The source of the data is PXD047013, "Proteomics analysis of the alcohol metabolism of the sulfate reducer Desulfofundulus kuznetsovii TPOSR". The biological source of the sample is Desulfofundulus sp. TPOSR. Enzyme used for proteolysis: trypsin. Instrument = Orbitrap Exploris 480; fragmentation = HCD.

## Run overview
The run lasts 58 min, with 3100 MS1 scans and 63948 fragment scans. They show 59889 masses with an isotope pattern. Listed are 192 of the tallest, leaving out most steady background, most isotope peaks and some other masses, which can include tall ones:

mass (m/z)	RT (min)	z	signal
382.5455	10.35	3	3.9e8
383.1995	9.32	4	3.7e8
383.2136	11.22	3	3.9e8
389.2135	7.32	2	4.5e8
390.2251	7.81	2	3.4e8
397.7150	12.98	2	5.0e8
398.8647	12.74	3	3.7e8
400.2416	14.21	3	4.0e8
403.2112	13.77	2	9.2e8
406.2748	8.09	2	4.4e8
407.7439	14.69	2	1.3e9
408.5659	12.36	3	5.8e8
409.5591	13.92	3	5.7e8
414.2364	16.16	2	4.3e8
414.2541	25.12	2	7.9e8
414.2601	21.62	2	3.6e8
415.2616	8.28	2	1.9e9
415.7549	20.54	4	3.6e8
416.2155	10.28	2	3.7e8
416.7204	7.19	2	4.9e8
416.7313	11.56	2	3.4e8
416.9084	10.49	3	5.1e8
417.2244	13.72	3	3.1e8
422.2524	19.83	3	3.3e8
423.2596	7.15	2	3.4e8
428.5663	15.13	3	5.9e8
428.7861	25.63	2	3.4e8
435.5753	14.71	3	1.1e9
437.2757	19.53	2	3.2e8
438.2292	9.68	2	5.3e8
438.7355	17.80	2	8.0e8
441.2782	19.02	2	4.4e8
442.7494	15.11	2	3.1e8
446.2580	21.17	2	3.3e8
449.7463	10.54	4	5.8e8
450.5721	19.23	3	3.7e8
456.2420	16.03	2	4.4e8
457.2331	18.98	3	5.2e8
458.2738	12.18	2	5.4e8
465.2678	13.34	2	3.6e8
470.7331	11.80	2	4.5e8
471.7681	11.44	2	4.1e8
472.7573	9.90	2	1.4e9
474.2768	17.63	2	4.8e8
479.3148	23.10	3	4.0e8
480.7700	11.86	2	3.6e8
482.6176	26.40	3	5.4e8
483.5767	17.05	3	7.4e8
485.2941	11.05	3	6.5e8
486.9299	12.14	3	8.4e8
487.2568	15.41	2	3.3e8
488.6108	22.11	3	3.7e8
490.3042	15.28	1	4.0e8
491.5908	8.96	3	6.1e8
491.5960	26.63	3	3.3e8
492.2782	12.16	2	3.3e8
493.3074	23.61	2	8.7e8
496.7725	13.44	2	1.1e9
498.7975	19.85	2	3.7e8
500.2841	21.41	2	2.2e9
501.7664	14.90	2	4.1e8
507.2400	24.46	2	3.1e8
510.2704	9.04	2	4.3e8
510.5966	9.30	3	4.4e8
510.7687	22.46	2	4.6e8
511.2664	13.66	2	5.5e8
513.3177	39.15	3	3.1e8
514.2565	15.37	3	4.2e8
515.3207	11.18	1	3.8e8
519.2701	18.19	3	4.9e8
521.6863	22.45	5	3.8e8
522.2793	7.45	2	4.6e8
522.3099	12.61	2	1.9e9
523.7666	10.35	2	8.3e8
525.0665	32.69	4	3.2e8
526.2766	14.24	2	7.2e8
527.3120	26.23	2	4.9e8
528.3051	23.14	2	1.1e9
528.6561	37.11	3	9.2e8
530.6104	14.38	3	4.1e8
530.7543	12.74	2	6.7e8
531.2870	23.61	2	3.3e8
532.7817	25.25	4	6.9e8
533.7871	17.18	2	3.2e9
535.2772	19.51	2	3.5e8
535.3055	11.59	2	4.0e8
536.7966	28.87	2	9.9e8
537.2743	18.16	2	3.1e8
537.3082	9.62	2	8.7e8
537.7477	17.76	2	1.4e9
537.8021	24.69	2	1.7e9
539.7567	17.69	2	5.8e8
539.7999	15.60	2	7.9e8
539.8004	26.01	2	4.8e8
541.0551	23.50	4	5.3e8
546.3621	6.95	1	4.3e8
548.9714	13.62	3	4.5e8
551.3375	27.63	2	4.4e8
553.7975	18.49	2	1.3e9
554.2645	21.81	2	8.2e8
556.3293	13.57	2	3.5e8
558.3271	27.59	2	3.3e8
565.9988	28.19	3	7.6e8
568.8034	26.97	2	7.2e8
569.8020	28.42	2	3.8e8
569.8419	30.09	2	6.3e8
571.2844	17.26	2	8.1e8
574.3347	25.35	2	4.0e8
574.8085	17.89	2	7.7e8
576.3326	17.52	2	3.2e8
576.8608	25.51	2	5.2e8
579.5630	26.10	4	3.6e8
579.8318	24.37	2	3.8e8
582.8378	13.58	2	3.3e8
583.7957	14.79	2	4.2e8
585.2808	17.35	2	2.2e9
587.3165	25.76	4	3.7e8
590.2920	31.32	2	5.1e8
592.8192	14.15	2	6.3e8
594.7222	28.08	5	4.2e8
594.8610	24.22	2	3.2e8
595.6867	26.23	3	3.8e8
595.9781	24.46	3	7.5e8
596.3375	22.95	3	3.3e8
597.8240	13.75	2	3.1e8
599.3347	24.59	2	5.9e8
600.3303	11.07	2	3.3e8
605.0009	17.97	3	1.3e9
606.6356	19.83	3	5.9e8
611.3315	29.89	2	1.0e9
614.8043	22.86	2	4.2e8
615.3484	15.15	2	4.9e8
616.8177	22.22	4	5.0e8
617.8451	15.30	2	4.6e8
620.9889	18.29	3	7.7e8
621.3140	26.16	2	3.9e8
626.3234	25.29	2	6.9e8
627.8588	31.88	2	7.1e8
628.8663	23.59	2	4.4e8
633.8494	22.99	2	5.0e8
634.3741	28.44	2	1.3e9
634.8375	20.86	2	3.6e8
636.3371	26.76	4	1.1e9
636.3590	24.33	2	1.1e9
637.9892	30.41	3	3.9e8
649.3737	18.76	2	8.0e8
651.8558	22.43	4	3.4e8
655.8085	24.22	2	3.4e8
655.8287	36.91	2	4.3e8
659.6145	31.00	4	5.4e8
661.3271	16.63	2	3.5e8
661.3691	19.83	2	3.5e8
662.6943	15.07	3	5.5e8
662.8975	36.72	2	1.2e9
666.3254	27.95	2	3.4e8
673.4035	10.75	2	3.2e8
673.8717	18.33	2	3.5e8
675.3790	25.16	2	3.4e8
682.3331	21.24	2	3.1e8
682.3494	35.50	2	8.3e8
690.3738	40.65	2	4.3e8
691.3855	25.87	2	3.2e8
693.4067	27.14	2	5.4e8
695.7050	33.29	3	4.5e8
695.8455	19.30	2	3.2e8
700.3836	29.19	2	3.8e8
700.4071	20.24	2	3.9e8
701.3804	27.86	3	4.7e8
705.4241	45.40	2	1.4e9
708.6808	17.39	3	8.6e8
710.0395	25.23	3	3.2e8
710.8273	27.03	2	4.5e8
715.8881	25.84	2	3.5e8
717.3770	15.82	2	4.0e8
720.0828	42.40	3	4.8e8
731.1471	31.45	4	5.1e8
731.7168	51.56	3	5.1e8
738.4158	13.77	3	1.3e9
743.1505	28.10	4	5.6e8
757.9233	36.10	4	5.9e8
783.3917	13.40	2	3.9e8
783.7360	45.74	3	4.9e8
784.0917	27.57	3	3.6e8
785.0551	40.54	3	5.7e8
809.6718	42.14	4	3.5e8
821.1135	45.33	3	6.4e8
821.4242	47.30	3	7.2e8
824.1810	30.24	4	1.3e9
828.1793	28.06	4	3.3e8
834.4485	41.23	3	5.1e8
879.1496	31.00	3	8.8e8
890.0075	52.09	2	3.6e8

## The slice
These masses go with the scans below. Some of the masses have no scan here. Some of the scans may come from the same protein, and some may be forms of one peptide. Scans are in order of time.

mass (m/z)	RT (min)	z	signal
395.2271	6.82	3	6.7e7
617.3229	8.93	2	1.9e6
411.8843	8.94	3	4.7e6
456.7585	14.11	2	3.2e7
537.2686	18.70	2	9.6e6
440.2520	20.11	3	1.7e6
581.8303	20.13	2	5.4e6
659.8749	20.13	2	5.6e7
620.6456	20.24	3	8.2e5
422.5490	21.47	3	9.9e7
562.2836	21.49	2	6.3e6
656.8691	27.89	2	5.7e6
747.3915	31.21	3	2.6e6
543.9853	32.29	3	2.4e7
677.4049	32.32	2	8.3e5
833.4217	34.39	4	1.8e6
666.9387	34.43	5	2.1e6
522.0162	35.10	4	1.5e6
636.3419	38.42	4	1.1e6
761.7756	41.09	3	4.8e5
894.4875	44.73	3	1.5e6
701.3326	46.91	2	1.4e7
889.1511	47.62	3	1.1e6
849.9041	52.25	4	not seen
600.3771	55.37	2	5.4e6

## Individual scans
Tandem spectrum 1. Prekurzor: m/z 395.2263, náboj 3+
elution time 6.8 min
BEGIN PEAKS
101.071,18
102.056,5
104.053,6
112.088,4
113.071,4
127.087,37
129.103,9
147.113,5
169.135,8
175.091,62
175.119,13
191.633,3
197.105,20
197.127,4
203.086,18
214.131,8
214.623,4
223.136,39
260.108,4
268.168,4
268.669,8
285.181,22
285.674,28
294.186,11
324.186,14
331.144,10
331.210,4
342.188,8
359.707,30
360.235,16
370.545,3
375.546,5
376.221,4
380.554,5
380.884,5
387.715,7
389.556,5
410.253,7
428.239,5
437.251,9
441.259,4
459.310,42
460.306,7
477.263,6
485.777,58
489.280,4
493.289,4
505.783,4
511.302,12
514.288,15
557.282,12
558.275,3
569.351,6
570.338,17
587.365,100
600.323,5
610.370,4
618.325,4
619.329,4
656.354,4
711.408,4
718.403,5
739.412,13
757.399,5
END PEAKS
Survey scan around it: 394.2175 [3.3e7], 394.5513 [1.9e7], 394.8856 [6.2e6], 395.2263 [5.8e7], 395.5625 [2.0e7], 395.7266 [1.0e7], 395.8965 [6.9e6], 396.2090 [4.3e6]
Peak labels: 485.78 -> y_8(2+) | 223.14 -> y_3(2+) | 197.11 -> b_2-NH3 | 324.19 -> y_8(3+) | 739.41 -> b_7 | 175.12 -> y_1 | 511.30 -> b_5 | 557.28 -> y_4-NH3 | 437.25 -> y_7(2+) | 214.13 -> b_2 | 410.25 -> b_4 | 387.72 -> y_6(2+) | 477.26 -> y_8-NH3(2+) | 102.06 -> E immonium | 389.56 -> p-NH3(3+) | 428.24 -> y_3-NH3 | 757.40 -> y_6-NH3 | 610.37 -> b_6 | 656.35 -> y_5-NH3 | 493.29 -> b_5-H2O | 112.09 -> R-NH3 immonium | 214.62 -> y_3-NH3(2+) | 376.22 -> y_9(3+)
Ranking:
  GRPVTVENRR | 90%
Protein: Do/DeqQ family serine protease (SAMN02745219_03434, A0A1M6MHR5, Desulfofundulus thermosubterraneus)

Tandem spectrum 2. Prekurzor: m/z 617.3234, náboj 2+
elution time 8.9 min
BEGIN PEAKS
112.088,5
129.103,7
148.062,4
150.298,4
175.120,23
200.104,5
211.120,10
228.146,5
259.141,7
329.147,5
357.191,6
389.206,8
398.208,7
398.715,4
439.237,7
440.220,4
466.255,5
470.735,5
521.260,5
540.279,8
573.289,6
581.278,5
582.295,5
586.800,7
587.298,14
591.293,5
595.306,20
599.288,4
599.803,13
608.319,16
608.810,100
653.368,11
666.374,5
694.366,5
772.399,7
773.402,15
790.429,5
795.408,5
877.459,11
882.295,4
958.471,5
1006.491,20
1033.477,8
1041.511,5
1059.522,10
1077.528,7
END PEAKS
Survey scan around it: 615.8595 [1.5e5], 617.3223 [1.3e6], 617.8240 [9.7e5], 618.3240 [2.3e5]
Peak labels: 608.81 -> p-NH3(2+) | 175.12 -> y_1 | 1006.49 -> y_8 | 608.32 -> p-H2O(2+) | 773.40 -> y_6-NH3 | 877.46 -> y_7 | 653.37 -> y_5 | 211.12 -> b_2-NH3 | 1059.52 -> b_9 | 389.21 -> b_7-H2O(2+) | 540.28 -> y_4 | 439.24 -> y_3 | 398.21 -> b_7(2+) | 259.14 -> y_2-NH3 | 772.40 -> y_6-H2O | 573.29 -> y_9-NH3(2+) | 357.19 -> b_3 | 790.43 -> y_6 | 581.28 -> b_5 | 795.41 -> b_7 | 228.15 -> b_2 | 112.09 -> R-NH3 immonium | 666.37 -> a_6 | 694.37 -> b_6 | 470.74 -> b_8-H2O(2+) | 1041.51 -> b_9-H2O | 521.26 -> b_9-H2O(2+) | 958.47 -> b_8
Ranking:
  ARESHLTYTR | 99%
Protein: Uncharacterized conserved protein, DUF1015 family (SAMN02745219_02445, A0A1M6IWM8, Desulfofundulus thermosubterraneus)

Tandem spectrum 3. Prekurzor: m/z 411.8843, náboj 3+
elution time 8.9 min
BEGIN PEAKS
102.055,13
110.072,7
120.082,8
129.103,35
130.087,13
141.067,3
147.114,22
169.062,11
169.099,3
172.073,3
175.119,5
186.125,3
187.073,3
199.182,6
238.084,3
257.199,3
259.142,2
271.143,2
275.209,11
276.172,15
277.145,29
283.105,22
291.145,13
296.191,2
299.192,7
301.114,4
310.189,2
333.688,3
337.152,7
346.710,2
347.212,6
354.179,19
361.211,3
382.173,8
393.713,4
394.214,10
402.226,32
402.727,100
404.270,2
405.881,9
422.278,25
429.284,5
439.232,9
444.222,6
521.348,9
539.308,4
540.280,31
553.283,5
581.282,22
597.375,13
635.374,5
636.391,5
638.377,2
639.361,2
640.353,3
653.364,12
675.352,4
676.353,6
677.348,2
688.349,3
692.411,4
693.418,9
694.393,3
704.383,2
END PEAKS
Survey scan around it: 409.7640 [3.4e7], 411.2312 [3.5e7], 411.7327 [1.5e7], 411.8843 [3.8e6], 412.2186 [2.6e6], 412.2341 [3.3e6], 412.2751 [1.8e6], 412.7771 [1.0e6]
Same neutral mass as scan 2, at another charge and at about the same time. Recurring here: scan 2's b_5, y_1, y_3, y_4 and y_5.
Peak labels: 540.28 -> y_4 | 581.28 -> b_5 | 102.06 -> E immonium | 291.15 -> b_5(2+) | 653.36 -> y_5 | 405.88 -> p-H2O(3+) | 439.23 -> y_3 | 110.07 -> H immonium | 444.22 -> b_4 | 676.35 -> b_6-H2O | 175.12 -> y_1 | 553.28 -> a_5 | 259.14 -> y_2-NH3
Ranking:
  ARESHLTYTR | 99%
Protein: Uncharacterized conserved protein, DUF1015 family (SAMN02745219_02445, A0A1M6IWM8, Desulfofundulus thermosubterraneus)

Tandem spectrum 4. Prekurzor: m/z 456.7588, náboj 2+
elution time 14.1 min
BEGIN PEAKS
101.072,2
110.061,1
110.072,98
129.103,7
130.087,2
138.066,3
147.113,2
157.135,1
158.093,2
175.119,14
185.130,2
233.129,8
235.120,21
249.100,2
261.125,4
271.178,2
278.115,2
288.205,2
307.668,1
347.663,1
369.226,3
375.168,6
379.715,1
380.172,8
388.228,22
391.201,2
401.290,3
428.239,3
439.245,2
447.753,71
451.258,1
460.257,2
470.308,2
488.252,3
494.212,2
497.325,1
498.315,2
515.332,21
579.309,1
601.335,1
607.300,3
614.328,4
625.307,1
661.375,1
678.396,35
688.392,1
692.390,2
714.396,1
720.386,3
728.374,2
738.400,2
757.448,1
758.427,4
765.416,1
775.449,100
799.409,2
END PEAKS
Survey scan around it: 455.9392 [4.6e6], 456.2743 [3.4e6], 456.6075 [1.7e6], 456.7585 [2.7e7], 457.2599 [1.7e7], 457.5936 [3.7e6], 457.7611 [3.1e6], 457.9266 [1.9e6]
Peak labels: 775.45 -> y_6 | 110.07 -> H immonium | 447.75 -> p-H2O(2+) | 678.40 -> y_5 | 388.23 -> y_6(2+) | 515.33 -> y_4 | 235.12 -> b_2 | 175.12 -> y_1 | 233.13 -> internal-PY-CO | 380.17 -> b_3-H2O | 375.17 -> internal-PYN | 758.43 -> y_6-NH3 | 261.13 -> internal-PY | 488.25 -> internal-PYNI | 401.29 -> y_3 | 720.39 -> b_6-H2O | 607.30 -> b_5-H2O | 271.18 -> y_2-NH3 | 158.09 -> y_1-NH3 | 278.12 -> internal-YN | 494.21 -> b_4-H2O | 288.21 -> y_2 | 738.40 -> b_6 | 391.20 -> internal-YNI | 601.34 -> internal-PYNII | 625.31 -> b_5 | 661.38 -> y_5-NH3 | 379.72 -> y_6-NH3(2+) | 497.33 -> y_4-H2O
Ranking:
  HPYNIIR | 99%
Protein: Uncharacterized conserved protein, DUF1015 family (SAMN02745219_02445, A0A1M6IWM8, Desulfofundulus thermosubterraneus)

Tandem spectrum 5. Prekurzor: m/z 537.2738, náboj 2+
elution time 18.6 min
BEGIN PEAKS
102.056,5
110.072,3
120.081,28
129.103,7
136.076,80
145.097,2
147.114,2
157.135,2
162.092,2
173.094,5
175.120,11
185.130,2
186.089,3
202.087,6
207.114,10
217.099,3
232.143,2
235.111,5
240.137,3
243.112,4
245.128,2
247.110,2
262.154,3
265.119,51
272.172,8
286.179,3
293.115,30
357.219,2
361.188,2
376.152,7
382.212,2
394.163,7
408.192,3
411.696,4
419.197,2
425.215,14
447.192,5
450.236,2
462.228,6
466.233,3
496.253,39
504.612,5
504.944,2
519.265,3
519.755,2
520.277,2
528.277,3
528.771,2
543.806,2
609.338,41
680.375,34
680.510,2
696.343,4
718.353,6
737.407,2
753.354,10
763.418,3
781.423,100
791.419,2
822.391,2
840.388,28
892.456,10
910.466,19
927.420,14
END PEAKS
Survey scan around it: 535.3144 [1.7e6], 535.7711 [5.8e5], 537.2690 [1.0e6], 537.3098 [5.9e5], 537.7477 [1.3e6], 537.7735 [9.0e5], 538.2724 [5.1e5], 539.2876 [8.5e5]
Peak labels: 781.42 -> y_7 | 136.08 -> Y immonium | 265.12 -> a_2 | 609.34 -> y_5 | 496.25 -> y_4 | 680.38 -> y_6 | 293.12 -> b_2 | 910.47 -> y_8 | 425.22 -> y_3 | 175.12 -> y_1 | 892.46 -> y_8-H2O | 207.11 -> internal-AY-CO | 376.15 -> b_3-H2O | 394.16 -> b_3 | 235.11 -> internal-AY | 102.06 -> E immonium | 173.09 -> internal-TA | 447.19 -> b_4-H2O | 408.19 -> y_3-NH3 | 286.18 -> internal-TAL | 262.15 -> y_2 | 763.42 -> y_7-H2O | 145.10 -> internal-TA-CO | 185.13 -> internal-AL | 245.13 -> y_2-NH3 | 157.14 -> internal-AL-CO | 382.21 -> y_7-H2O(2+)
Ranking:
  YETALAYSR | 90%
Protein: Uncharacterized conserved protein, DUF1015 family (SAMN02745219_02445, A0A1M6IWM8, Desulfofundulus thermosubterraneus)

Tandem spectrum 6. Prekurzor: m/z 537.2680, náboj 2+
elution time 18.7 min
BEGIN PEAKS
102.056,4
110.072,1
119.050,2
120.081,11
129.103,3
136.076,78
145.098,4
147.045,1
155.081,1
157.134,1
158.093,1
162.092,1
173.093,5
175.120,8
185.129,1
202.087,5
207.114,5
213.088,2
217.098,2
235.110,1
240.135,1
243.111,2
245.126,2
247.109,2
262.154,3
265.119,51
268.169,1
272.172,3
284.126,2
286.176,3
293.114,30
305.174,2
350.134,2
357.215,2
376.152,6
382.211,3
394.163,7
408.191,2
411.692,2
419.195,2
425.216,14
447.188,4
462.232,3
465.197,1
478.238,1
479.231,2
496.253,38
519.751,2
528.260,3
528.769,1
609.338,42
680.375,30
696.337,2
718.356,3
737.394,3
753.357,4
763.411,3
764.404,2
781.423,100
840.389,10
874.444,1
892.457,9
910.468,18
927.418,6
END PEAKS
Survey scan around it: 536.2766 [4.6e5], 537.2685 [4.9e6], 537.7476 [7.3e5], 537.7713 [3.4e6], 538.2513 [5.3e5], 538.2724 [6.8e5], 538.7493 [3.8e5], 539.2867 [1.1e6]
Same precursor as scan 5 and at about the same time. The peaks in common include that scan's y_1, y_2, y_3, y_4, y_5, y_6, y_7 and y_8.
Peak labels: 781.42 -> y_7 | 136.08 -> Y immonium | 265.12 -> a_2 | 609.34 -> y_5 | 496.25 -> y_4 | 293.11 -> b_2 | 680.38 -> y_6 | 910.47 -> y_8 | 425.22 -> y_3 | 892.46 -> y_8-H2O | 175.12 -> y_1 | 394.16 -> b_3 | 376.15 -> b_3-H2O | 173.09 -> internal-TA | 447.19 -> b_4-H2O | 145.10 -> internal-TA-CO | 102.06 -> E immonium | 262.15 -> y_2 | 286.18 -> internal-TAL | 763.41 -> y_7-H2O | 382.21 -> y_7-H2O(2+) | 528.26 -> p-H2O(2+) | 245.13 -> y_2-NH3 | 408.19 -> y_3-NH3 | 305.17 -> y_5(2+) | 764.40 -> y_7-NH3 | 357.22 -> internal-TALA | 479.23 -> y_4-NH3 | 465.20 -> b_4 | 185.13 -> internal-AL | 158.09 -> y_1-NH3 | 157.13 -> internal-AL-CO | 478.24 -> y_4-H2O | 155.08 -> internal-TA-H2O | 268.17 -> internal-TAL-H2O
Ranking:
  YETALAYSR | 99%
Protein: Uncharacterized conserved protein, DUF1015 family (SAMN02745219_02445, A0A1M6IWM8, Desulfofundulus thermosubterraneus)
Another precursor seems to contribute: FSSGSFTEGR (2+), giving 235.11 -> b_2 | 462.23 -> y_4 | 696.34 -> y_6 | 753.36 -> y_7 | 840.39 -> y_8 | 927.42 -> y_9

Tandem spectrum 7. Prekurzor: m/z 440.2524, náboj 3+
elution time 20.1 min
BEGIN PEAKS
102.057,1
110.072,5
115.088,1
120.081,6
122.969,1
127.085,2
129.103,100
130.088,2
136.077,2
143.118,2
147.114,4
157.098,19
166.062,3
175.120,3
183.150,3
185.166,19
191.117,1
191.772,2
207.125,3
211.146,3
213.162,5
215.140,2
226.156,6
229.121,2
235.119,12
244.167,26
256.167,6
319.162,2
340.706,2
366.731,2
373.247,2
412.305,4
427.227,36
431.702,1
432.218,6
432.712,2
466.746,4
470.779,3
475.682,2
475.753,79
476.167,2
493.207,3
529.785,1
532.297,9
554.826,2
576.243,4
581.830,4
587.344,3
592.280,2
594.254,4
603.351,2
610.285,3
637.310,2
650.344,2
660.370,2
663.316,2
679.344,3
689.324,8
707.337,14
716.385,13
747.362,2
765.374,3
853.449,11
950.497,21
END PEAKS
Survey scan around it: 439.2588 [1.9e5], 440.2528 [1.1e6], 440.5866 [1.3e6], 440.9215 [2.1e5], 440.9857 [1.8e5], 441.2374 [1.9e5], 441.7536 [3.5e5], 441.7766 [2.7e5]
Peak labels: 129.10 -> a_2 | 475.75 -> y_8(2+) | 427.23 -> y_7(2+) | 244.17 -> y_2 | 950.50 -> y_8 | 157.10 -> b_2 | 185.17 -> internal-VL-CO | 707.34 -> internal-PHEETL | 716.39 -> y_6 | 235.12 -> internal-PH | 853.45 -> y_7 | 532.30 -> y_9(2+) | 226.16 -> y_2-H2O | 256.17 -> b_3 | 213.16 -> internal-VL | 110.07 -> H immonium | 581.83 -> y_10(2+) | 147.11 -> y_1 | 594.25 -> internal-PHEET | 466.75 -> y_8-H2O(2+) | 211.15 -> internal-LP | 207.13 -> internal-PH-CO | 493.21 -> internal-PHEE | 183.15 -> internal-LP-CO | 587.34 -> y_5 | 215.14 -> internal-TL | 130.09 -> y_1-NH3 | 102.06 -> E immonium
Ranking:
  GVVLPHEETLPK | 99%
Protein: Uncharacterized conserved protein, DUF1015 family (SAMN02745219_02445, A0A1M6IWM8, Desulfofundulus thermosubterraneus)

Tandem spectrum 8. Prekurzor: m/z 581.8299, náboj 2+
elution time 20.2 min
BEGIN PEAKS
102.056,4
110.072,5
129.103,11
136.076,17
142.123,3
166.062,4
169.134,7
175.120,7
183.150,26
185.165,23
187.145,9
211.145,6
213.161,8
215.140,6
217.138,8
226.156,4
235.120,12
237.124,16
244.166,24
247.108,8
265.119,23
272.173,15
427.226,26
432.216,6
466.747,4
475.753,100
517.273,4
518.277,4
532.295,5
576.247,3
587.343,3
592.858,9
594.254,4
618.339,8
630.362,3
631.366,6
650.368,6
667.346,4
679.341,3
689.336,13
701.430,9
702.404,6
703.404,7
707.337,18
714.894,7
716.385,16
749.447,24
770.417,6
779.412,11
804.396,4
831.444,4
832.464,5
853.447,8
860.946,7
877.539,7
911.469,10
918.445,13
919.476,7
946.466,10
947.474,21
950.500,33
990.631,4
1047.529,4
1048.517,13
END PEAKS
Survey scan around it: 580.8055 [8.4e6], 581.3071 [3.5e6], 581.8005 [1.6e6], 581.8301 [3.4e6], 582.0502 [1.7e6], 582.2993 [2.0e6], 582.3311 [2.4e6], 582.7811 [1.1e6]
Relative to scan 7, this peptide measures about 156.09 Da lighter. The two peak together, so the shorter may have broken off the longer in the ion source. Recurring here: scan 7's y_2, y_5, y_6, y_7, y_7(2+), y_8, y_8(2+) and y_9(2+).
Peak labels: 475.75 -> y_8(2+) | 950.50 -> y_8 | 427.23 -> y_7(2+) | 244.17 -> y_2 | 185.17 -> a_2 | 707.34 -> internal-PHEETL | 716.39 -> y_6 | 129.10 -> y_1-H2O | 213.16 -> b_2 | 853.45 -> y_7 | 110.07 -> H immonium | 532.30 -> y_9(2+) | 226.16 -> y_2-H2O | 594.25 -> internal-PHEET | 102.06 -> E immonium | 466.75 -> y_8-H2O(2+) | 587.34 -> y_5
Ranking:
  VLPHEETLPK | 99%
Protein: Uncharacterized conserved protein, DUF1015 family (SAMN02745219_02445, A0A1M6IWM8, Desulfofundulus thermosubterraneus)

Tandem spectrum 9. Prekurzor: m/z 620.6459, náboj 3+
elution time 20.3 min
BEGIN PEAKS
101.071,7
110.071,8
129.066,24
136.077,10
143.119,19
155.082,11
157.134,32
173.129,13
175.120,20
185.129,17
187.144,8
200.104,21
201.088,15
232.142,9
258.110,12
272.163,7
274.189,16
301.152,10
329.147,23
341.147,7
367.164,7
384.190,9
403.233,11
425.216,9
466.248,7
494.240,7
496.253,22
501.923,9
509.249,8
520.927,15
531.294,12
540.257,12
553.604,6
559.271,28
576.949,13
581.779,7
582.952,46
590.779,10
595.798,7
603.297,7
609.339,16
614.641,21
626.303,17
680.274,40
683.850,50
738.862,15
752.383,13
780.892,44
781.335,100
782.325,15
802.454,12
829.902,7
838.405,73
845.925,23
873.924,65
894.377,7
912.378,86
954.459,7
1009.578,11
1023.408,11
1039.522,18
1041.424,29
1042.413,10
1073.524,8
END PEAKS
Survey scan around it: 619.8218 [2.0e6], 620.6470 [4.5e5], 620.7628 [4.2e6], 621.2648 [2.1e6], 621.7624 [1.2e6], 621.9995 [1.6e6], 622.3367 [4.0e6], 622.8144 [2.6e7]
Against scan 5, this peptide measures about 786.38 Da heavier. The peaks in common include that scan's y_1, y_3, y_4 and y_5.
Peak labels: 838.41 -> y_14(2+) | 873.92 -> y_15(2+) | 683.85 -> y_11(2+) | 582.95 -> y_15(3+) | 780.89 -> y_13(2+) | 157.13 -> a_2 | 559.27 -> y_14(3+) | 496.25 -> y_4 | 614.64 -> p-H2O(3+) | 175.12 -> y_1 | 626.30 -> b_11(2+) | 185.13 -> b_2 | 609.34 -> y_5 | 520.93 -> y_13(3+) | 752.38 -> y_12(2+) | 540.26 -> b_9(2+) | 590.78 -> b_10(2+) | 136.08 -> Y immonium | 425.22 -> y_3 | 110.07 -> H immonium | 1073.52 -> y_9 | 829.90 -> y_14-NH3(2+) | 581.78 -> b_10-H2O(2+) | 272.16 -> a_3 | 494.24 -> b_5
Ranking:
  IADGHHRYETALAYSR | 99%
Protein: Uncharacterized conserved protein, DUF1015 family (SAMN02745219_02445, A0A1M6IWM8, Desulfofundulus thermosubterraneus)

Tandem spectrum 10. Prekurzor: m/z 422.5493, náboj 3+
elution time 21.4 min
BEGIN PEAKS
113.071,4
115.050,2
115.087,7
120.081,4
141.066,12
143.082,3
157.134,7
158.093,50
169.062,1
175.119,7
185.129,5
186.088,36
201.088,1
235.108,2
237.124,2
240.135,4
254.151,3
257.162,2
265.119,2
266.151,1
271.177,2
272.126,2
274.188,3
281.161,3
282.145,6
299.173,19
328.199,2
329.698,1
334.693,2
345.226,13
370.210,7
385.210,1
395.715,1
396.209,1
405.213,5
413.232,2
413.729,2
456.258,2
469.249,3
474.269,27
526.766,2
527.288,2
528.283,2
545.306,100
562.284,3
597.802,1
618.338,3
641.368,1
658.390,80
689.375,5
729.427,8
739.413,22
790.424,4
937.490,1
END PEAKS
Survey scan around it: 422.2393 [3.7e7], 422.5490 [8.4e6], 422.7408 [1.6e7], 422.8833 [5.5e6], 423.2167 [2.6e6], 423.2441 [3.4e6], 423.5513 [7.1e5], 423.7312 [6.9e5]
Peak labels: 115.09 -> a_2 | 689.38 -> y_5 | 790.42 -> y_6 | 120.08 -> F immonium | 143.08 -> b_2 | 562.28 -> y_9(2+) | 618.34 -> y_4 | 469.25 -> y_7(2+) | 526.77 -> y_8(2+) | 395.72 -> y_6(2+) | 937.49 -> y_7 | 597.80 -> y_10(2+)
Ranking:
  AAADFTAWREK | 90%
Protein: Uncharacterized conserved protein, DUF1015 family (SAMN02745219_02445, A0A1M6IWM8, Desulfofundulus thermosubterraneus)

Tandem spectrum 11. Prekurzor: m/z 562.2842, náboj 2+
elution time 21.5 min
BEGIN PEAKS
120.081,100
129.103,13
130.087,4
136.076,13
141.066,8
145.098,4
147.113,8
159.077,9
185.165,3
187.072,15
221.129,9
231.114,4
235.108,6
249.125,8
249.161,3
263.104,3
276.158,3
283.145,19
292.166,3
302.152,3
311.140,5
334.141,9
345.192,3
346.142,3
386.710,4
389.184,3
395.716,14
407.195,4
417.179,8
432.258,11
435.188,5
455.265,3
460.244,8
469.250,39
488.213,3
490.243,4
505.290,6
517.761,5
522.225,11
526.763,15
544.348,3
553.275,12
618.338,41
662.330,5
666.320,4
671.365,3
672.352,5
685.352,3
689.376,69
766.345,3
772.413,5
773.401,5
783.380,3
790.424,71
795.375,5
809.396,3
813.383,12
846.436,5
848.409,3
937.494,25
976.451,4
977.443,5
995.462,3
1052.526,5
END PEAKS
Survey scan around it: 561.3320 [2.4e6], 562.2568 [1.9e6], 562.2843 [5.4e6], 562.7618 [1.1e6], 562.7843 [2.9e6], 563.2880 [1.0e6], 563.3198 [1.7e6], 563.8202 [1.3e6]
Compared with scan 10, this peptide measures about 142.07 Da lighter. The two peak together, so the shorter may have broken off the longer in the ion source. Recurring here: scan 10's y_4, y_5, y_6, y_6(2+), y_7, y_7(2+) and y_8(2+).
Peak labels: 120.08 -> F immonium | 790.42 -> y_6 | 689.38 -> y_5 | 618.34 -> y_4 | 469.25 -> y_7(2+) | 937.49 -> y_7 | 526.76 -> y_8(2+) | 187.07 -> b_2 | 395.72 -> y_6(2+) | 129.10 -> y_1-H2O | 553.28 -> p-H2O(2+) | 432.26 -> y_3 | 159.08 -> a_2 | 334.14 -> b_3 | 221.13 -> internal-FT-CO | 460.24 -> y_7-H2O(2+) | 147.11 -> y_1 | 417.18 -> b_4-H2O | 249.13 -> internal-FT | 235.11 -> internal-DF-CO | 773.40 -> y_6-NH3 | 517.76 -> y_8-H2O(2+) | 977.44 -> b_8 | 1052.53 -> y_8 | 672.35 -> y_5-NH3 | 772.41 -> y_6-H2O | 435.19 -> b_4 | 407.20 -> a_4 | 130.09 -> y_1-NH3 | 231.11 -> internal-FT-H2O | 386.71 -> y_6-H2O(2+) | 671.37 -> y_5-H2O | 263.10 -> internal-DF | 848.41 -> b_7 | 488.21 -> b_5-H2O | 276.16 -> y_2 | 345.19 -> y_5(2+)
Ranking:
  ADFTAWREK | 99%
Protein: Uncharacterized conserved protein, DUF1015 family (SAMN02745219_02445, A0A1M6IWM8, Desulfofundulus thermosubterraneus)

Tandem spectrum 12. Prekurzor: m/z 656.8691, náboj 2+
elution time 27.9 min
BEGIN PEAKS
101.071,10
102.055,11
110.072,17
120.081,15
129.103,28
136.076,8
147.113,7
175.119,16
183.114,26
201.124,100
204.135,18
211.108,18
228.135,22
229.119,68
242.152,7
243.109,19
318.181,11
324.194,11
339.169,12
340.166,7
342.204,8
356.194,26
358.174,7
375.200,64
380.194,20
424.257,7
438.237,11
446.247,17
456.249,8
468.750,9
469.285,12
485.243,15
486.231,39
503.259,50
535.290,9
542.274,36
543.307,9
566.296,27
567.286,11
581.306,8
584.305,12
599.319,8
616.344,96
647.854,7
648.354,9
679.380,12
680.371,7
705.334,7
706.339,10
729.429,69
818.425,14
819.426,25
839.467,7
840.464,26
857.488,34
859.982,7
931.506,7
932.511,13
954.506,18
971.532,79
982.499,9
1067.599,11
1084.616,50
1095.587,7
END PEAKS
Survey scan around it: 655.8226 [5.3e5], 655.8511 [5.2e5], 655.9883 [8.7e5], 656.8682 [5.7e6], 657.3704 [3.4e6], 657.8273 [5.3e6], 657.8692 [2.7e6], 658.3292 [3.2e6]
Peak labels: 201.12 -> a_2 | 616.34 -> y_6 | 971.53 -> y_9 | 729.43 -> y_7 | 229.12 -> b_2 | 375.20 -> y_4 | 1084.62 -> y_10 | 503.26 -> y_5 | 486.23 -> y_5-NH3 | 857.49 -> y_8 | 129.10 -> y_1-H2O | 566.30 -> b_5-H2O | 356.19 -> internal-LNQ | 840.46 -> y_8-NH3 | 228.14 -> internal-LN | 243.11 -> internal-NQ | 204.14 -> y_2 | 954.51 -> y_9-NH3 | 211.11 -> b_2-H2O | 679.38 -> b_6-H2O | 584.31 -> b_5 | 318.18 -> y_3 | 438.24 -> b_4-H2O | 324.19 -> b_3-H2O | 102.06 -> a_1 | 1067.60 -> y_10-NH3 | 101.07 -> Q immonium | 648.35 -> p-NH3(2+) | 342.20 -> b_3 | 599.32 -> y_6-NH3 | 456.25 -> b_4 | 147.11 -> y_1 | 242.15 -> internal-QL | 680.37 -> b_6-NH3 | 358.17 -> y_4-NH3
Ranking:
  EVLNQLLQGNGK | 99%
Protein: Do/DeqQ family serine protease (SAMN02745219_03434, A0A1M6MHR5, Desulfofundulus thermosubterraneus)
Another precursor seems to contribute: ELHIILMDNGR (2+), giving 175.12 -> y_1 | 380.19 -> b_3 | 705.33 -> y_6 | 818.43 -> y_7 | 931.51 -> y_8

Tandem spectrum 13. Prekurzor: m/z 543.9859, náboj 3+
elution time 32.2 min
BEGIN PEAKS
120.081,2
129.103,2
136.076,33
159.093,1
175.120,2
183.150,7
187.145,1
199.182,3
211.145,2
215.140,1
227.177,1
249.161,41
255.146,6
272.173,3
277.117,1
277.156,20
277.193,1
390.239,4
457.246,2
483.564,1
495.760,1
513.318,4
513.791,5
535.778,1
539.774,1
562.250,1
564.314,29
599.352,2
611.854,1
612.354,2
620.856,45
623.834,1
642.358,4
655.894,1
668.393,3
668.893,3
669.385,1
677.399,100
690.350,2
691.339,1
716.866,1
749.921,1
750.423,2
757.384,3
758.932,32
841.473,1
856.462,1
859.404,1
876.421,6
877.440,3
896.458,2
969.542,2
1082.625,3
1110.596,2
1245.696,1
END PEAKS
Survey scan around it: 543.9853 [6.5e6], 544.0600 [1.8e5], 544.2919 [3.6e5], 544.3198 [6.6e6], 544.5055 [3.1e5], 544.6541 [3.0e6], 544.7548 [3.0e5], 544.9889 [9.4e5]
Peak labels: 677.40 -> y_12(2+) | 620.86 -> y_11(2+) | 249.16 -> a_2 | 136.08 -> Y immonium | 758.93 -> y_13(2+) | 564.31 -> y_10(2+) | 277.16 -> b_2 | 183.15 -> internal-LP-CO | 255.15 -> y_2-NH3 | 513.79 -> y_9(2+) | 642.36 -> y_6 | 513.32 -> y_5 | 390.24 -> b_3 | 668.89 -> y_12-NH3(2+) | 199.18 -> internal-LL-CO | 272.17 -> y_2 | 757.38 -> y_7 | 668.39 -> y_12-H2O(2+) | 211.15 -> internal-LP | 175.12 -> y_1 | 1110.60 -> y_10-NH3 | 896.46 -> y_8-NH3 | 457.25 -> y_8(2+) | 750.42 -> y_13-NH3(2+) | 215.14 -> internal-LT | 187.15 -> internal-LT-CO | 611.85 -> y_11-H2O(2+) | 227.18 -> internal-LL | 1245.70 -> b_11 | 749.92 -> y_13-H2O(2+)
Ranking:
  LYLLTLRDEGALPR | 99%
Protein: Uncharacterized conserved protein, DUF1015 family (SAMN02745219_02445, A0A1M6IWM8, Desulfofundulus thermosubterraneus)

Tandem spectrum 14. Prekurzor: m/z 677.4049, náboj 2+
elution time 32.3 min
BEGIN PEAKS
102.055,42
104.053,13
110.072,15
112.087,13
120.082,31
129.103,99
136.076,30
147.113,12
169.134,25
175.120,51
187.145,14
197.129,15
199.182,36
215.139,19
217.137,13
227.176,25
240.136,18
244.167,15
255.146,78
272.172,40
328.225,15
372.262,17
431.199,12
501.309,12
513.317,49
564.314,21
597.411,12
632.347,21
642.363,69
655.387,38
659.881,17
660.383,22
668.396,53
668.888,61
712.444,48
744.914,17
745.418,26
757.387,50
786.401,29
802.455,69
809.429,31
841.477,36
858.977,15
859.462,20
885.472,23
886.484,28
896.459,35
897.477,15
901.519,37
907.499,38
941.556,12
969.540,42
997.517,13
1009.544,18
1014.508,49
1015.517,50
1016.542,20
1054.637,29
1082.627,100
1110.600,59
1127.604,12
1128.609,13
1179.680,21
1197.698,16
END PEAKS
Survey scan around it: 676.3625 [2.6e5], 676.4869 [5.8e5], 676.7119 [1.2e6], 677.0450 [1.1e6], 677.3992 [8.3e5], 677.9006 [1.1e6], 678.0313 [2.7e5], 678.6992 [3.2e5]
Compared with scan 13, the neutral mass is about 276.14 Da lighter. The peaks in common include scan 13's y_1, y_2, y_5, y_6, y_7 and y_10(2+). Moved by the same mass: scan 13's b_11 to 969.54 (b_9 here).
Peak labels: 1082.63 -> b_10 | 255.15 -> y_2-NH3 | 642.36 -> y_6 | 668.89 -> p-NH3(2+) | 1110.60 -> y_10-NH3 | 668.40 -> p-H2O(2+) | 175.12 -> y_1 | 757.39 -> y_7 | 513.32 -> y_5 | 712.44 -> b_6 | 102.06 -> E immonium | 969.54 -> b_9 | 272.17 -> y_2 | 199.18 -> a_2 | 841.48 -> b_7 | 896.46 -> y_8-NH3 | 1054.64 -> a_10 | 227.18 -> b_2 | 1179.68 -> b_11 | 564.31 -> y_10(2+) | 215.14 -> internal-LT | 1009.54 -> y_9-NH3 | 197.13 -> internal-LT-H2O | 328.23 -> b_3 | 187.15 -> internal-LT-CO | 112.09 -> R-NH3 immonium | 597.41 -> b_5
Ranking:
  LLTLRDEGALPR | 90%
Protein: Uncharacterized conserved protein, DUF1015 family (SAMN02745219_02445, A0A1M6IWM8, Desulfofundulus thermosubterraneus)

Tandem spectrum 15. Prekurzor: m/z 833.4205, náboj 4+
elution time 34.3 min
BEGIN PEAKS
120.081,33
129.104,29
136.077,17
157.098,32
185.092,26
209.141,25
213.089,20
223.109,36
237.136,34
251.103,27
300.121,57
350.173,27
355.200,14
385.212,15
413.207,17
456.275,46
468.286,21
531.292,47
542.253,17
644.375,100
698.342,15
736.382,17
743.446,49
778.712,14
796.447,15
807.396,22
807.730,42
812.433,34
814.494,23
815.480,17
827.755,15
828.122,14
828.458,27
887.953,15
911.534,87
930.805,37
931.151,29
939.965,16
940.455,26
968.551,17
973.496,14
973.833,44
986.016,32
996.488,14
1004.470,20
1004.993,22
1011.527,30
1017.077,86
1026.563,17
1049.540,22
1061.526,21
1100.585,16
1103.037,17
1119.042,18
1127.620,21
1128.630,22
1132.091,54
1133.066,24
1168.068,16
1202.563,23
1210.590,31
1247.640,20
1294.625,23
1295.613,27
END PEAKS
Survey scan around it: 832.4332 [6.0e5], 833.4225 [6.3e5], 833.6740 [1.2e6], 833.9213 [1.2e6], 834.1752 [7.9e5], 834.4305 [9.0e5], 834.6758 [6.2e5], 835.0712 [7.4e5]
Peak labels: 644.38 -> y_5 | 911.53 -> y_8 | 300.12 -> b_3 | 743.45 -> y_6 | 531.29 -> y_4 | 456.28 -> y_8(2+) | 973.83 -> y_25(3+) M+1 | 807.73 -> b_21(3+) M+1 | 120.08 -> F immonium | 157.10 -> a_2 | 1210.59 -> b_21(2+) | 185.09 -> b_2 | 814.49 -> y_7 | 1294.63 -> b_23(2+) | 1128.63 -> y_10 M+1 | 1049.54 -> y_27(3+) | 807.40 -> b_21(3+) | 1127.62 -> y_10 | 1026.56 -> y_9 | 413.21 -> b_4 | 385.21 -> a_4 | 973.50 -> y_25(3+)
Ranking:
  SPDLDFTDENGHAHRLWVITDPAVIEQVR | 90%
Protein: Uncharacterized conserved protein, DUF1015 family (SAMN02745219_02445, A0A1M6IWM8, Desulfofundulus thermosubterraneus)

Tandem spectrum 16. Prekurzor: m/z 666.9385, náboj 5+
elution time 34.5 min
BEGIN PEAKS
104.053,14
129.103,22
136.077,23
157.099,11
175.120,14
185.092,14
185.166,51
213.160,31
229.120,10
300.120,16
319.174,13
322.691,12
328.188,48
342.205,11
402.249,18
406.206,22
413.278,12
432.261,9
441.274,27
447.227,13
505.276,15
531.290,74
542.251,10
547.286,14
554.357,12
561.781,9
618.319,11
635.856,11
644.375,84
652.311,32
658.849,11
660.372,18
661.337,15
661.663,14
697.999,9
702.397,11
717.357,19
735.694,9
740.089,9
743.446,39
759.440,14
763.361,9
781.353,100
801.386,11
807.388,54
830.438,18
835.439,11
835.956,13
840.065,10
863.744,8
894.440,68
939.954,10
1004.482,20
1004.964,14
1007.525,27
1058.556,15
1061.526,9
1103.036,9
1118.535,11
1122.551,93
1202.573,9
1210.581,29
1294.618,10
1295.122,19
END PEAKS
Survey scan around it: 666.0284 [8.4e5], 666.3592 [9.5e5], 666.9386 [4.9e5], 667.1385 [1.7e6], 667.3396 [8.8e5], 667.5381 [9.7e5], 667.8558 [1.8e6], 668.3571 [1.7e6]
The same neutral mass as scan 15, in a different charge state and at about the same time. Recurring here: scan 15's b_2, b_3, b_21(2+), b_21(3+), b_23(2+), y_4, y_5 and y_6.
Peak labels: 644.38 -> y_5 | 531.29 -> y_4 | 807.39 -> b_21(3+) | 743.45 -> y_6 | 1210.58 -> b_21(2+) | 1295.12 -> b_23(2+) M+1 | 402.25 -> y_3 | 300.12 -> b_3 | 505.28 -> y_9-NH3(2+) | 185.09 -> b_2 | 175.12 -> y_1 | 322.69 -> y_5(2+) | 157.10 -> a_2 | 342.21 -> internal-VIE | 1294.62 -> b_23(2+)
Ranking:
  SPDLDFTDENGHAHRLWVITDPAVIEQVR | 90%
Protein: Uncharacterized conserved protein, DUF1015 family (SAMN02745219_02445, A0A1M6IWM8, Desulfofundulus thermosubterraneus)

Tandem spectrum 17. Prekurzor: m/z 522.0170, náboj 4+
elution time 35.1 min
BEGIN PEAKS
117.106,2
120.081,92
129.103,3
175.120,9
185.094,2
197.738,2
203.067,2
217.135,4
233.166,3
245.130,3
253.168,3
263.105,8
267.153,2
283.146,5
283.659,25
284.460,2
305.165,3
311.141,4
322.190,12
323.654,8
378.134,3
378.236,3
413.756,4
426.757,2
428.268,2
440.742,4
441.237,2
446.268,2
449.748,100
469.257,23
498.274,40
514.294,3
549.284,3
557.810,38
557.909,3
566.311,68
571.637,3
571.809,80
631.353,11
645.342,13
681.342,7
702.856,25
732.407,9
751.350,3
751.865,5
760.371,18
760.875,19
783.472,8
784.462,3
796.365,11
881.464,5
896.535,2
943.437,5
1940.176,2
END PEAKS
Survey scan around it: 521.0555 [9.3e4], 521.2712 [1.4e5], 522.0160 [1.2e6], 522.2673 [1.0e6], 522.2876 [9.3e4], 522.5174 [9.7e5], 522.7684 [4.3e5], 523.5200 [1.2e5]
Peak labels: 449.75 -> b_8(2+) | 120.08 -> F immonium | 571.81 -> b_10(2+) | 566.31 -> y_4 | 498.27 -> b_9(2+) | 283.66 -> y_4(2+) | 702.86 -> b_12(2+) | 469.26 -> y_3 | 760.88 -> b_13(2+) M+1 | 760.37 -> b_13(2+) | 645.34 -> b_11(2+) | 322.19 -> y_2 | 796.37 -> y_6 | 175.12 -> y_1 | 263.11 -> internal-FD | 681.34 -> y_5 | 943.44 -> y_7 | 881.46 -> b_8-NH3 | 751.87 -> b_13-NH3(2+) | 217.14 -> internal-PF-CO | 440.74 -> b_8-H2O(2+) | 549.28 -> y_4-NH3 | 245.13 -> internal-PF | 305.17 -> y_2-NH3 | 378.13 -> internal-FDD | 253.17 -> b_2-NH3 | 441.24 -> b_8-NH3(2+)
Ranking:
  IRNSGRVDPFFDDPFFR | 99%
Protein: Do/DeqQ family serine protease (SAMN02745219_03434, A0A1M6MHR5, Desulfofundulus thermosubterraneus)

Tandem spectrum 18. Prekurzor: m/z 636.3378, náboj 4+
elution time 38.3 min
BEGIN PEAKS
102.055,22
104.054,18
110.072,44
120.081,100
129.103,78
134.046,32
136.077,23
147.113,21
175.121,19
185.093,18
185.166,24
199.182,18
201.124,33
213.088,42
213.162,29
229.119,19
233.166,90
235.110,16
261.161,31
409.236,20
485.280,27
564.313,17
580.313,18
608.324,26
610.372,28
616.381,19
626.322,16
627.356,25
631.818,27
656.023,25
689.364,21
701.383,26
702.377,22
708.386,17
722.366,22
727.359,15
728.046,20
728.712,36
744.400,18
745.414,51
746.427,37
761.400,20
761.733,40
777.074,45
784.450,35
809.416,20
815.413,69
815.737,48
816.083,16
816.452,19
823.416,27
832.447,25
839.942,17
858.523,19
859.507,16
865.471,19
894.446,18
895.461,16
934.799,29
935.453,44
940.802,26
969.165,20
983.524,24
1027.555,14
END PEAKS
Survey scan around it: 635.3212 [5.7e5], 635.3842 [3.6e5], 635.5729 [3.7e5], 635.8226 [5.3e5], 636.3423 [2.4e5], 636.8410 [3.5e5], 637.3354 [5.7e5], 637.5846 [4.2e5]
Peak labels: no assignments
Ranking: unidentified

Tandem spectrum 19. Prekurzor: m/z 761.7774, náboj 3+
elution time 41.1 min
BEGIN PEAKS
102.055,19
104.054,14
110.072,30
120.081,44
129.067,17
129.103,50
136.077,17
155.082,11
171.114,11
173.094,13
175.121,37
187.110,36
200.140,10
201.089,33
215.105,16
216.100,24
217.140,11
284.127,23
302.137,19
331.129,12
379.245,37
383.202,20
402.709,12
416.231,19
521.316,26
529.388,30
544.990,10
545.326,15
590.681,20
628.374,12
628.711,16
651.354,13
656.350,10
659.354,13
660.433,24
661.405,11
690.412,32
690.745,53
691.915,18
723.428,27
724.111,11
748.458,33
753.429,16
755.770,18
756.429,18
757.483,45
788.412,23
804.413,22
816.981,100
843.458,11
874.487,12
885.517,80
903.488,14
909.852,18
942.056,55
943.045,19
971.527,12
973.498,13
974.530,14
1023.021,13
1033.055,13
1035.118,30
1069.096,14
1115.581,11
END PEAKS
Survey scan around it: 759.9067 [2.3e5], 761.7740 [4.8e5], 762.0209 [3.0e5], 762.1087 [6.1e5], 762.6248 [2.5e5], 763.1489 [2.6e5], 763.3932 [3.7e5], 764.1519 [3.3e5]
Peak labels: 816.98 -> y_15(2+) | 885.52 -> y_9 | 942.06 -> y_17(2+) | 690.75 -> y_19(3+) M+1 | 175.12 -> y_1 | 187.11 -> a_2 | 748.46 -> y_14(2+) | 690.41 -> y_19(3+) | 1035.12 -> y_19(2+) | 110.07 -> H immonium | 521.32 -> y_10(2+) | 788.41 -> b_7 | 284.13 -> b_3-H2O | 383.20 -> b_4-H2O | 102.06 -> E immonium | 302.14 -> b_3 | 691.92 -> y_13(2+) | 755.77 -> p-H2O(3+) | 215.11 -> b_2 | 659.35 -> y_7 | 651.35 -> b_6
Ranking:
  DVSVLHHLILDRLLGIGGAER | 99%
Protein: Uncharacterized conserved protein, DUF1015 family (SAMN02745219_02445, A0A1M6IWM8, Desulfofundulus thermosubterraneus)

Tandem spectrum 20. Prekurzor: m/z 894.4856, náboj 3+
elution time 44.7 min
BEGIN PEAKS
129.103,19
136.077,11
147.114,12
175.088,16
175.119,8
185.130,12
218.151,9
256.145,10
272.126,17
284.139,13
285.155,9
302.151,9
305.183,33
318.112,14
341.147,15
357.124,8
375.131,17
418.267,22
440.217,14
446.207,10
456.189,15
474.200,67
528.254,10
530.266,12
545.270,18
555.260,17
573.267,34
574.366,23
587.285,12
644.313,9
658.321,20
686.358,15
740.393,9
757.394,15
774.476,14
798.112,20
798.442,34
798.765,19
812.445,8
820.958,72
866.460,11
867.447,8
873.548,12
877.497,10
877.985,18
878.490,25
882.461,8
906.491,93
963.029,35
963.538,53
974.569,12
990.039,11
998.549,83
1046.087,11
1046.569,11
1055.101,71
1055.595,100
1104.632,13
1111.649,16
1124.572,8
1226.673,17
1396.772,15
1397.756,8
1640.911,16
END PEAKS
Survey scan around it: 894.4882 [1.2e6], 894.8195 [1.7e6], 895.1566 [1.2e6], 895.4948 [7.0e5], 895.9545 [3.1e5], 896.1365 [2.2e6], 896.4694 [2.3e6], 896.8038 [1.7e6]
Peak labels: 1055.60 -> y_21(2+) M+1 | 906.49 -> y_18(2+) | 998.55 -> y_20(2+) | 820.96 -> y_16(2+) | 1055.10 -> y_21(2+) | 474.20 -> b_4 | 963.54 -> y_19(2+) M+1 | 963.03 -> y_19(2+) | 573.27 -> b_5 | 305.18 -> y_3 | 878.49 -> y_17(2+) M+1 | 574.37 -> y_6 | 418.27 -> y_4 | 129.10 -> a_2 | 877.99 -> y_17(2+) | 555.26 -> b_5-H2O | 1226.67 -> y_12 | 272.13 -> b_3 | 375.13 -> internal-GDW(ox) | 1111.65 -> y_11 | 1640.91 -> y_16 | 757.39 -> b_7 | 1396.77 -> y_14 | 456.19 -> b_4-H2O | 686.36 -> b_6 | 774.48 -> y_8 | 318.11 -> internal-DW(ox) | 1104.63 -> y_22(2+) | 147.11 -> y_1 | 185.13 -> internal-IA | 530.27 -> internal-DW(ox)VI | 873.55 -> y_9 | 1046.09 -> y_21-H2O(2+) | 1046.57 -> y_21-NH3(2+) | 990.04 -> y_20-NH3(2+) | 446.21 -> a_4 | 285.16 -> internal-IGN | 302.15 -> internal-W(ox)V | 218.15 -> y_2 | 812.45 -> y_16-NH3(2+)
Ranking:
  VGDW(ox)VIAIGNPFGLDHTVTVGVISAK | 90%
Protein: Do/DeqQ family serine protease (SAMN02745219_03434, A0A1M6MHR5, Desulfofundulus thermosubterraneus)

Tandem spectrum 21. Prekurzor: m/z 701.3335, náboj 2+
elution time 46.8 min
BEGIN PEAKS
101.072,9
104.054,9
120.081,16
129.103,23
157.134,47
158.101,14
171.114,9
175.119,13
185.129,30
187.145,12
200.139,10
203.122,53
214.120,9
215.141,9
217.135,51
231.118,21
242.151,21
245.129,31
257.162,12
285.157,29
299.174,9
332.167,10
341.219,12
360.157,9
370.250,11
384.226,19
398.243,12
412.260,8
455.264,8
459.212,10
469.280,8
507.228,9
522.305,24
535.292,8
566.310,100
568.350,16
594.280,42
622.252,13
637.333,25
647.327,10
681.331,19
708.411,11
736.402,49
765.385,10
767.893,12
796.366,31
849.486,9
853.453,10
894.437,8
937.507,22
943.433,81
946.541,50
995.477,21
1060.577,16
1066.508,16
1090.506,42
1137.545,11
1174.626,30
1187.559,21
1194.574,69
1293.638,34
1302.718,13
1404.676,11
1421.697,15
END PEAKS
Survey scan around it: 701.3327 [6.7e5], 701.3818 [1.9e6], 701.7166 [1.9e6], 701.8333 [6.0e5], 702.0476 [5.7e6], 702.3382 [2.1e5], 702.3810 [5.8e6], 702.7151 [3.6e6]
Relative to scan 17, the neutral mass is about 683.39 Da lighter. Shared peaks include scan 17's y_1, y_4, y_5, y_6 and y_7.
Peak labels: 566.31 -> y_4 | 943.43 -> y_7 | 1090.51 -> y_8 | 594.28 -> y_9(2+) | 796.37 -> y_6 | 1187.56 -> y_9 | 681.33 -> y_5 | 120.08 -> F immonium | 622.25 -> internal-PFFDD | 175.12 -> y_1 | 332.17 -> y_5-H2O(2+) | 507.23 -> internal-DPFF | 360.16 -> internal-DPF
Ranking:
  VDPFFDDPFFR | 99%
Protein: Do/DeqQ family serine protease (SAMN02745219_03434, A0A1M6MHR5, Desulfofundulus thermosubterraneus)
Another precursor seems to contribute: LAGGVAVIQVGAATETEMKEK (3+), giving 185.13 -> b_2 | 242.15 -> b_3 | 299.17 -> b_4 | 398.24 -> b_5 | 469.28 -> b_6 | 535.29 -> y_4 | 568.35 -> b_7 | 765.39 -> y_6 | 995.48 -> y_8 | 1066.51 -> y_9 | 1137.55 -> y_10 | 1194.57 -> y_11 | 1293.64 -> y_12 | 1421.70 -> y_13

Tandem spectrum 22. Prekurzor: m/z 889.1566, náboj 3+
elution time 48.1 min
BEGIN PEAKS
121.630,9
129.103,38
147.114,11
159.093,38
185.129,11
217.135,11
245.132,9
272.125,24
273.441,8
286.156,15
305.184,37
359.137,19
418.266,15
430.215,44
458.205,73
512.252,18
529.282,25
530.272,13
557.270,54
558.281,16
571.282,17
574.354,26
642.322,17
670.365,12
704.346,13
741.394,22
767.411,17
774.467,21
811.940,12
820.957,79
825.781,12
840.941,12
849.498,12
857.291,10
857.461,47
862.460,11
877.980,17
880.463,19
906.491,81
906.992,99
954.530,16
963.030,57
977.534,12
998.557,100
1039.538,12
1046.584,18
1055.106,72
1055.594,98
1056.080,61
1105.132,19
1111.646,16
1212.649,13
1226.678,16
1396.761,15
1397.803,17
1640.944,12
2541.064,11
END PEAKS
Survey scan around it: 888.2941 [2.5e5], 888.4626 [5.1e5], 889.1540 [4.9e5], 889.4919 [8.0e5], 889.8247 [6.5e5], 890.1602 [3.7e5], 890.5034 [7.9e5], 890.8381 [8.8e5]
Relative to scan 20, the neutral mass is about 15.99 Da lighter. The peaks in common include that scan's y_12, y_14, y_16(2+), y_17(2+), y_18(2+), y_19(2+), y_20(2+) and y_21(2+). Shifted by that mass: that scan's b_4 to 458.21, b_5 to 557.27, b_6 to 670.37, b_7 to 741.39.
Peak labels: 998.56 -> y_20(2+) | 906.99 -> y_18(2+) M+1 | 906.49 -> y_18(2+) | 820.96 -> y_16(2+) | 458.21 -> b_4 | 1055.11 -> y_21(2+) | 963.03 -> y_19(2+) | 557.27 -> b_5 | 129.10 -> a_2 | 159.09 -> W immonium | 305.18 -> y_3 | 574.35 -> y_6 | 529.28 -> a_5 | 272.13 -> b_3 | 741.39 -> b_7 | 774.47 -> y_8 | 359.14 -> internal-GDW | 1046.58 -> y_21-NH3(2+) | 877.98 -> y_17(2+) | 1111.65 -> y_11 | 1226.68 -> y_12 | 954.53 -> y_19-NH3(2+) | 418.27 -> y_4 | 286.16 -> internal-WV | 1396.76 -> y_14 | 670.37 -> b_6 | 811.94 -> y_16-H2O(2+) | 185.13 -> internal-IA | 147.11 -> y_1
Ranking:
  VGDWVIAIGNPFGLDHTVTVGVISAK | 99%
Protein: Do/DeqQ family serine protease (SAMN02745219_03434, A0A1M6MHR5, Desulfofundulus thermosubterraneus)

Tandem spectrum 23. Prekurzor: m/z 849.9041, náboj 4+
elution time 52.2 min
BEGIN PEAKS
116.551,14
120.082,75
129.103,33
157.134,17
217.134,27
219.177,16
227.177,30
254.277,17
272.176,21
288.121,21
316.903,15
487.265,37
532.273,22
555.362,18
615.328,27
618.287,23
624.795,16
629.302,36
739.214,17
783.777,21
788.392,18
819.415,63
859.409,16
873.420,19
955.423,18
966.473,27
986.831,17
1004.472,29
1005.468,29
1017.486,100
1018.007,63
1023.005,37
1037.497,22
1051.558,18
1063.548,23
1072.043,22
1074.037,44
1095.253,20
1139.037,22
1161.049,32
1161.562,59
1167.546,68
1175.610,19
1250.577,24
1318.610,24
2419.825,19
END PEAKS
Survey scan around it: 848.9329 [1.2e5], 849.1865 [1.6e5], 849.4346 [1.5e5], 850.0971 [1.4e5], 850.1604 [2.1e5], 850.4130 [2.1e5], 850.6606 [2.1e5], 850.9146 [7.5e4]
Peak labels: 120.08 -> F immonium | 1167.55 -> b_20(2+) | 819.42 -> y_7 | 1074.04 -> y_18(2+) | 487.27 -> y_4 | 629.30 -> b_6 | 966.47 -> y_8 | 615.33 -> y_5 | 1063.55 -> y_9 | 532.27 -> y_9(2+) | 1139.04 -> b_19(2+) | 272.18 -> y_2 | 873.42 -> b_8
Ranking:
  NSGRVDPFFDDPFFRQFFGGPFGFQSQPR | 90%
Protein: Do/DeqQ family serine protease (SAMN02745219_03434, A0A1M6MHR5, Desulfofundulus thermosubterraneus)

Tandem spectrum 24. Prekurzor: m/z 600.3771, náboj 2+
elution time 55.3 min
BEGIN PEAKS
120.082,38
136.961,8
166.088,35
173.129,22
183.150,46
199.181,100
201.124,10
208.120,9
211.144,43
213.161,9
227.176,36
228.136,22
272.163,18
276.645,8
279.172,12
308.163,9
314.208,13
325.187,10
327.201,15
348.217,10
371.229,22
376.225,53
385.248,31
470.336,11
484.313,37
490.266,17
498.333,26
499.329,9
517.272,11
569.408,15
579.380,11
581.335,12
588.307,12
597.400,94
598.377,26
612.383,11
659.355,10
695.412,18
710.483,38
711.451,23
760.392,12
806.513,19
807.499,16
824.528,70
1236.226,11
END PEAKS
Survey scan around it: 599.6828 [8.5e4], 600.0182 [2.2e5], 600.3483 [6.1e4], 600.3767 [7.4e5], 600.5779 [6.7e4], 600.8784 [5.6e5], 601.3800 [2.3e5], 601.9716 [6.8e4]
Peak labels: 199.18 -> a_2 | 597.40 -> b_6 | 824.53 -> b_8 | 376.23 -> y_3 | 183.15 -> internal-PL-CO | 211.14 -> internal-PL | 120.08 -> F immonium | 710.48 -> b_7 | 227.18 -> b_2 | 166.09 -> y_1 | 385.25 -> b_4 | 498.33 -> b_5 | 228.14 -> internal-IN | 371.23 -> internal-TGLV | 806.51 -> b_8-H2O | 272.16 -> internal-ITG | 490.27 -> y_4 | 807.50 -> b_8-NH3 | 569.41 -> a_6 | 279.17 -> y_2 | 470.34 -> a_5 | 579.38 -> b_6-H2O | 325.19 -> internal-INP | 213.16 -> internal-LV
Ranking:
  LITGLVINPLF | 99%
Protein: Uncharacterized conserved protein, DUF1015 family (SAMN02745219_02445, A0A1M6IWM8, Desulfofundulus thermosubterraneus)

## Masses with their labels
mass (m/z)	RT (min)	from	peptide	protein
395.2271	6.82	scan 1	GRPVTVENRR	Do/DeqQ family serine protease (A0A1M6MHR5)
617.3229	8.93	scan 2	ARESHLTYTR	Uncharacterized conserved protein, DUF1015 family (A0A1M6IWM8)
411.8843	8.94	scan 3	ARESHLTYTR	Uncharacterized conserved protein, DUF1015 family (A0A1M6IWM8)
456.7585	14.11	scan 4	HPYNIIR	Uncharacterized conserved protein, DUF1015 family (A0A1M6IWM8)
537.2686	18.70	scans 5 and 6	YETALAYSR	Uncharacterized conserved protein, DUF1015 family (A0A1M6IWM8)
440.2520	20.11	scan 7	GVVLPHEETLPK	Uncharacterized conserved protein, DUF1015 family (A0A1M6IWM8)
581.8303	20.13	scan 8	VLPHEETLPK	Uncharacterized conserved protein, DUF1015 family (A0A1M6IWM8)
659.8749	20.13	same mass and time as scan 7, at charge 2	GVVLPHEETLPK	Uncharacterized conserved protein, DUF1015 family (A0A1M6IWM8)
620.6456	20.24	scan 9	IADGHHRYETALAYSR	Uncharacterized conserved protein, DUF1015 family (A0A1M6IWM8)
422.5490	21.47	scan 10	AAADFTAWREK	Uncharacterized conserved protein, DUF1015 family (A0A1M6IWM8)
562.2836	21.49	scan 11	ADFTAWREK	Uncharacterized conserved protein, DUF1015 family (A0A1M6IWM8)
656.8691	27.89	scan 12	EVLNQLLQGNGK	Do/DeqQ family serine protease (A0A1M6MHR5)
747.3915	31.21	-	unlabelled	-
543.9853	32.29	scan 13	LYLLTLRDEGALPR	Uncharacterized conserved protein, DUF1015 family (A0A1M6IWM8)
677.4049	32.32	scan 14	LLTLRDEGALPR	Uncharacterized conserved protein, DUF1015 family (A0A1M6IWM8)
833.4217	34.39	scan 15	SPDLDFTDENGHAHRLWVITDPAVIEQVR	Uncharacterized conserved protein, DUF1015 family (A0A1M6IWM8)
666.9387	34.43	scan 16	SPDLDFTDENGHAHRLWVITDPAVIEQVR	Uncharacterized conserved protein, DUF1015 family (A0A1M6IWM8)
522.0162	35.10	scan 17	IRNSGRVDPFFDDPFFR	Do/DeqQ family serine protease (A0A1M6MHR5)
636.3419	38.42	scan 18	unlabelled	-
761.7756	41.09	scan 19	DVSVLHHLILDRLLGIGGAER	Uncharacterized conserved protein, DUF1015 family (A0A1M6IWM8)
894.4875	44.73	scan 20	VGDW(ox)VIAIGNPFGLDHTVTVGVISAK	Do/DeqQ family serine protease (A0A1M6MHR5)
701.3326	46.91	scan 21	VDPFFDDPFFR	Do/DeqQ family serine protease (A0A1M6MHR5)
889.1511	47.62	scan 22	VGDWVIAIGNPFGLDHTVTVGVISAK	Do/DeqQ family serine protease (A0A1M6MHR5)
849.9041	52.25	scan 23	NSGRVDPFFDDPFFRQFFGGPFGFQSQPR	Do/DeqQ family serine protease (A0A1M6MHR5)
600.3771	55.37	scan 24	LITGLVINPLF	Uncharacterized conserved protein, DUF1015 family (A0A1M6IWM8)

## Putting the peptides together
- Scans 1, 12, 17, 20, 21, 22 and 23: 6 peptides of Do/DeqQ family serine protease (SAMN02745219_03434, A0A1M6MHR5, Desulfofundulus thermosubterraneus). These scans cover residues 76-106, 184-219 and 270-281 of its 383 residues.
- Scans 2, 3, 4, 5, 6, 7, 8, 9, 10, 11, 13, 14, 15, 16, 19 and 24: 13 peptides of Uncharacterized conserved protein, DUF1015 family (SAMN02745219_02445, A0A1M6IWM8, Desulfofundulus thermosubterraneus). These scans cover residues 42-48, 68-78, 120-131, 172-200, 210-225, 336-349, 363-393 and 442-452 of its 452 residues.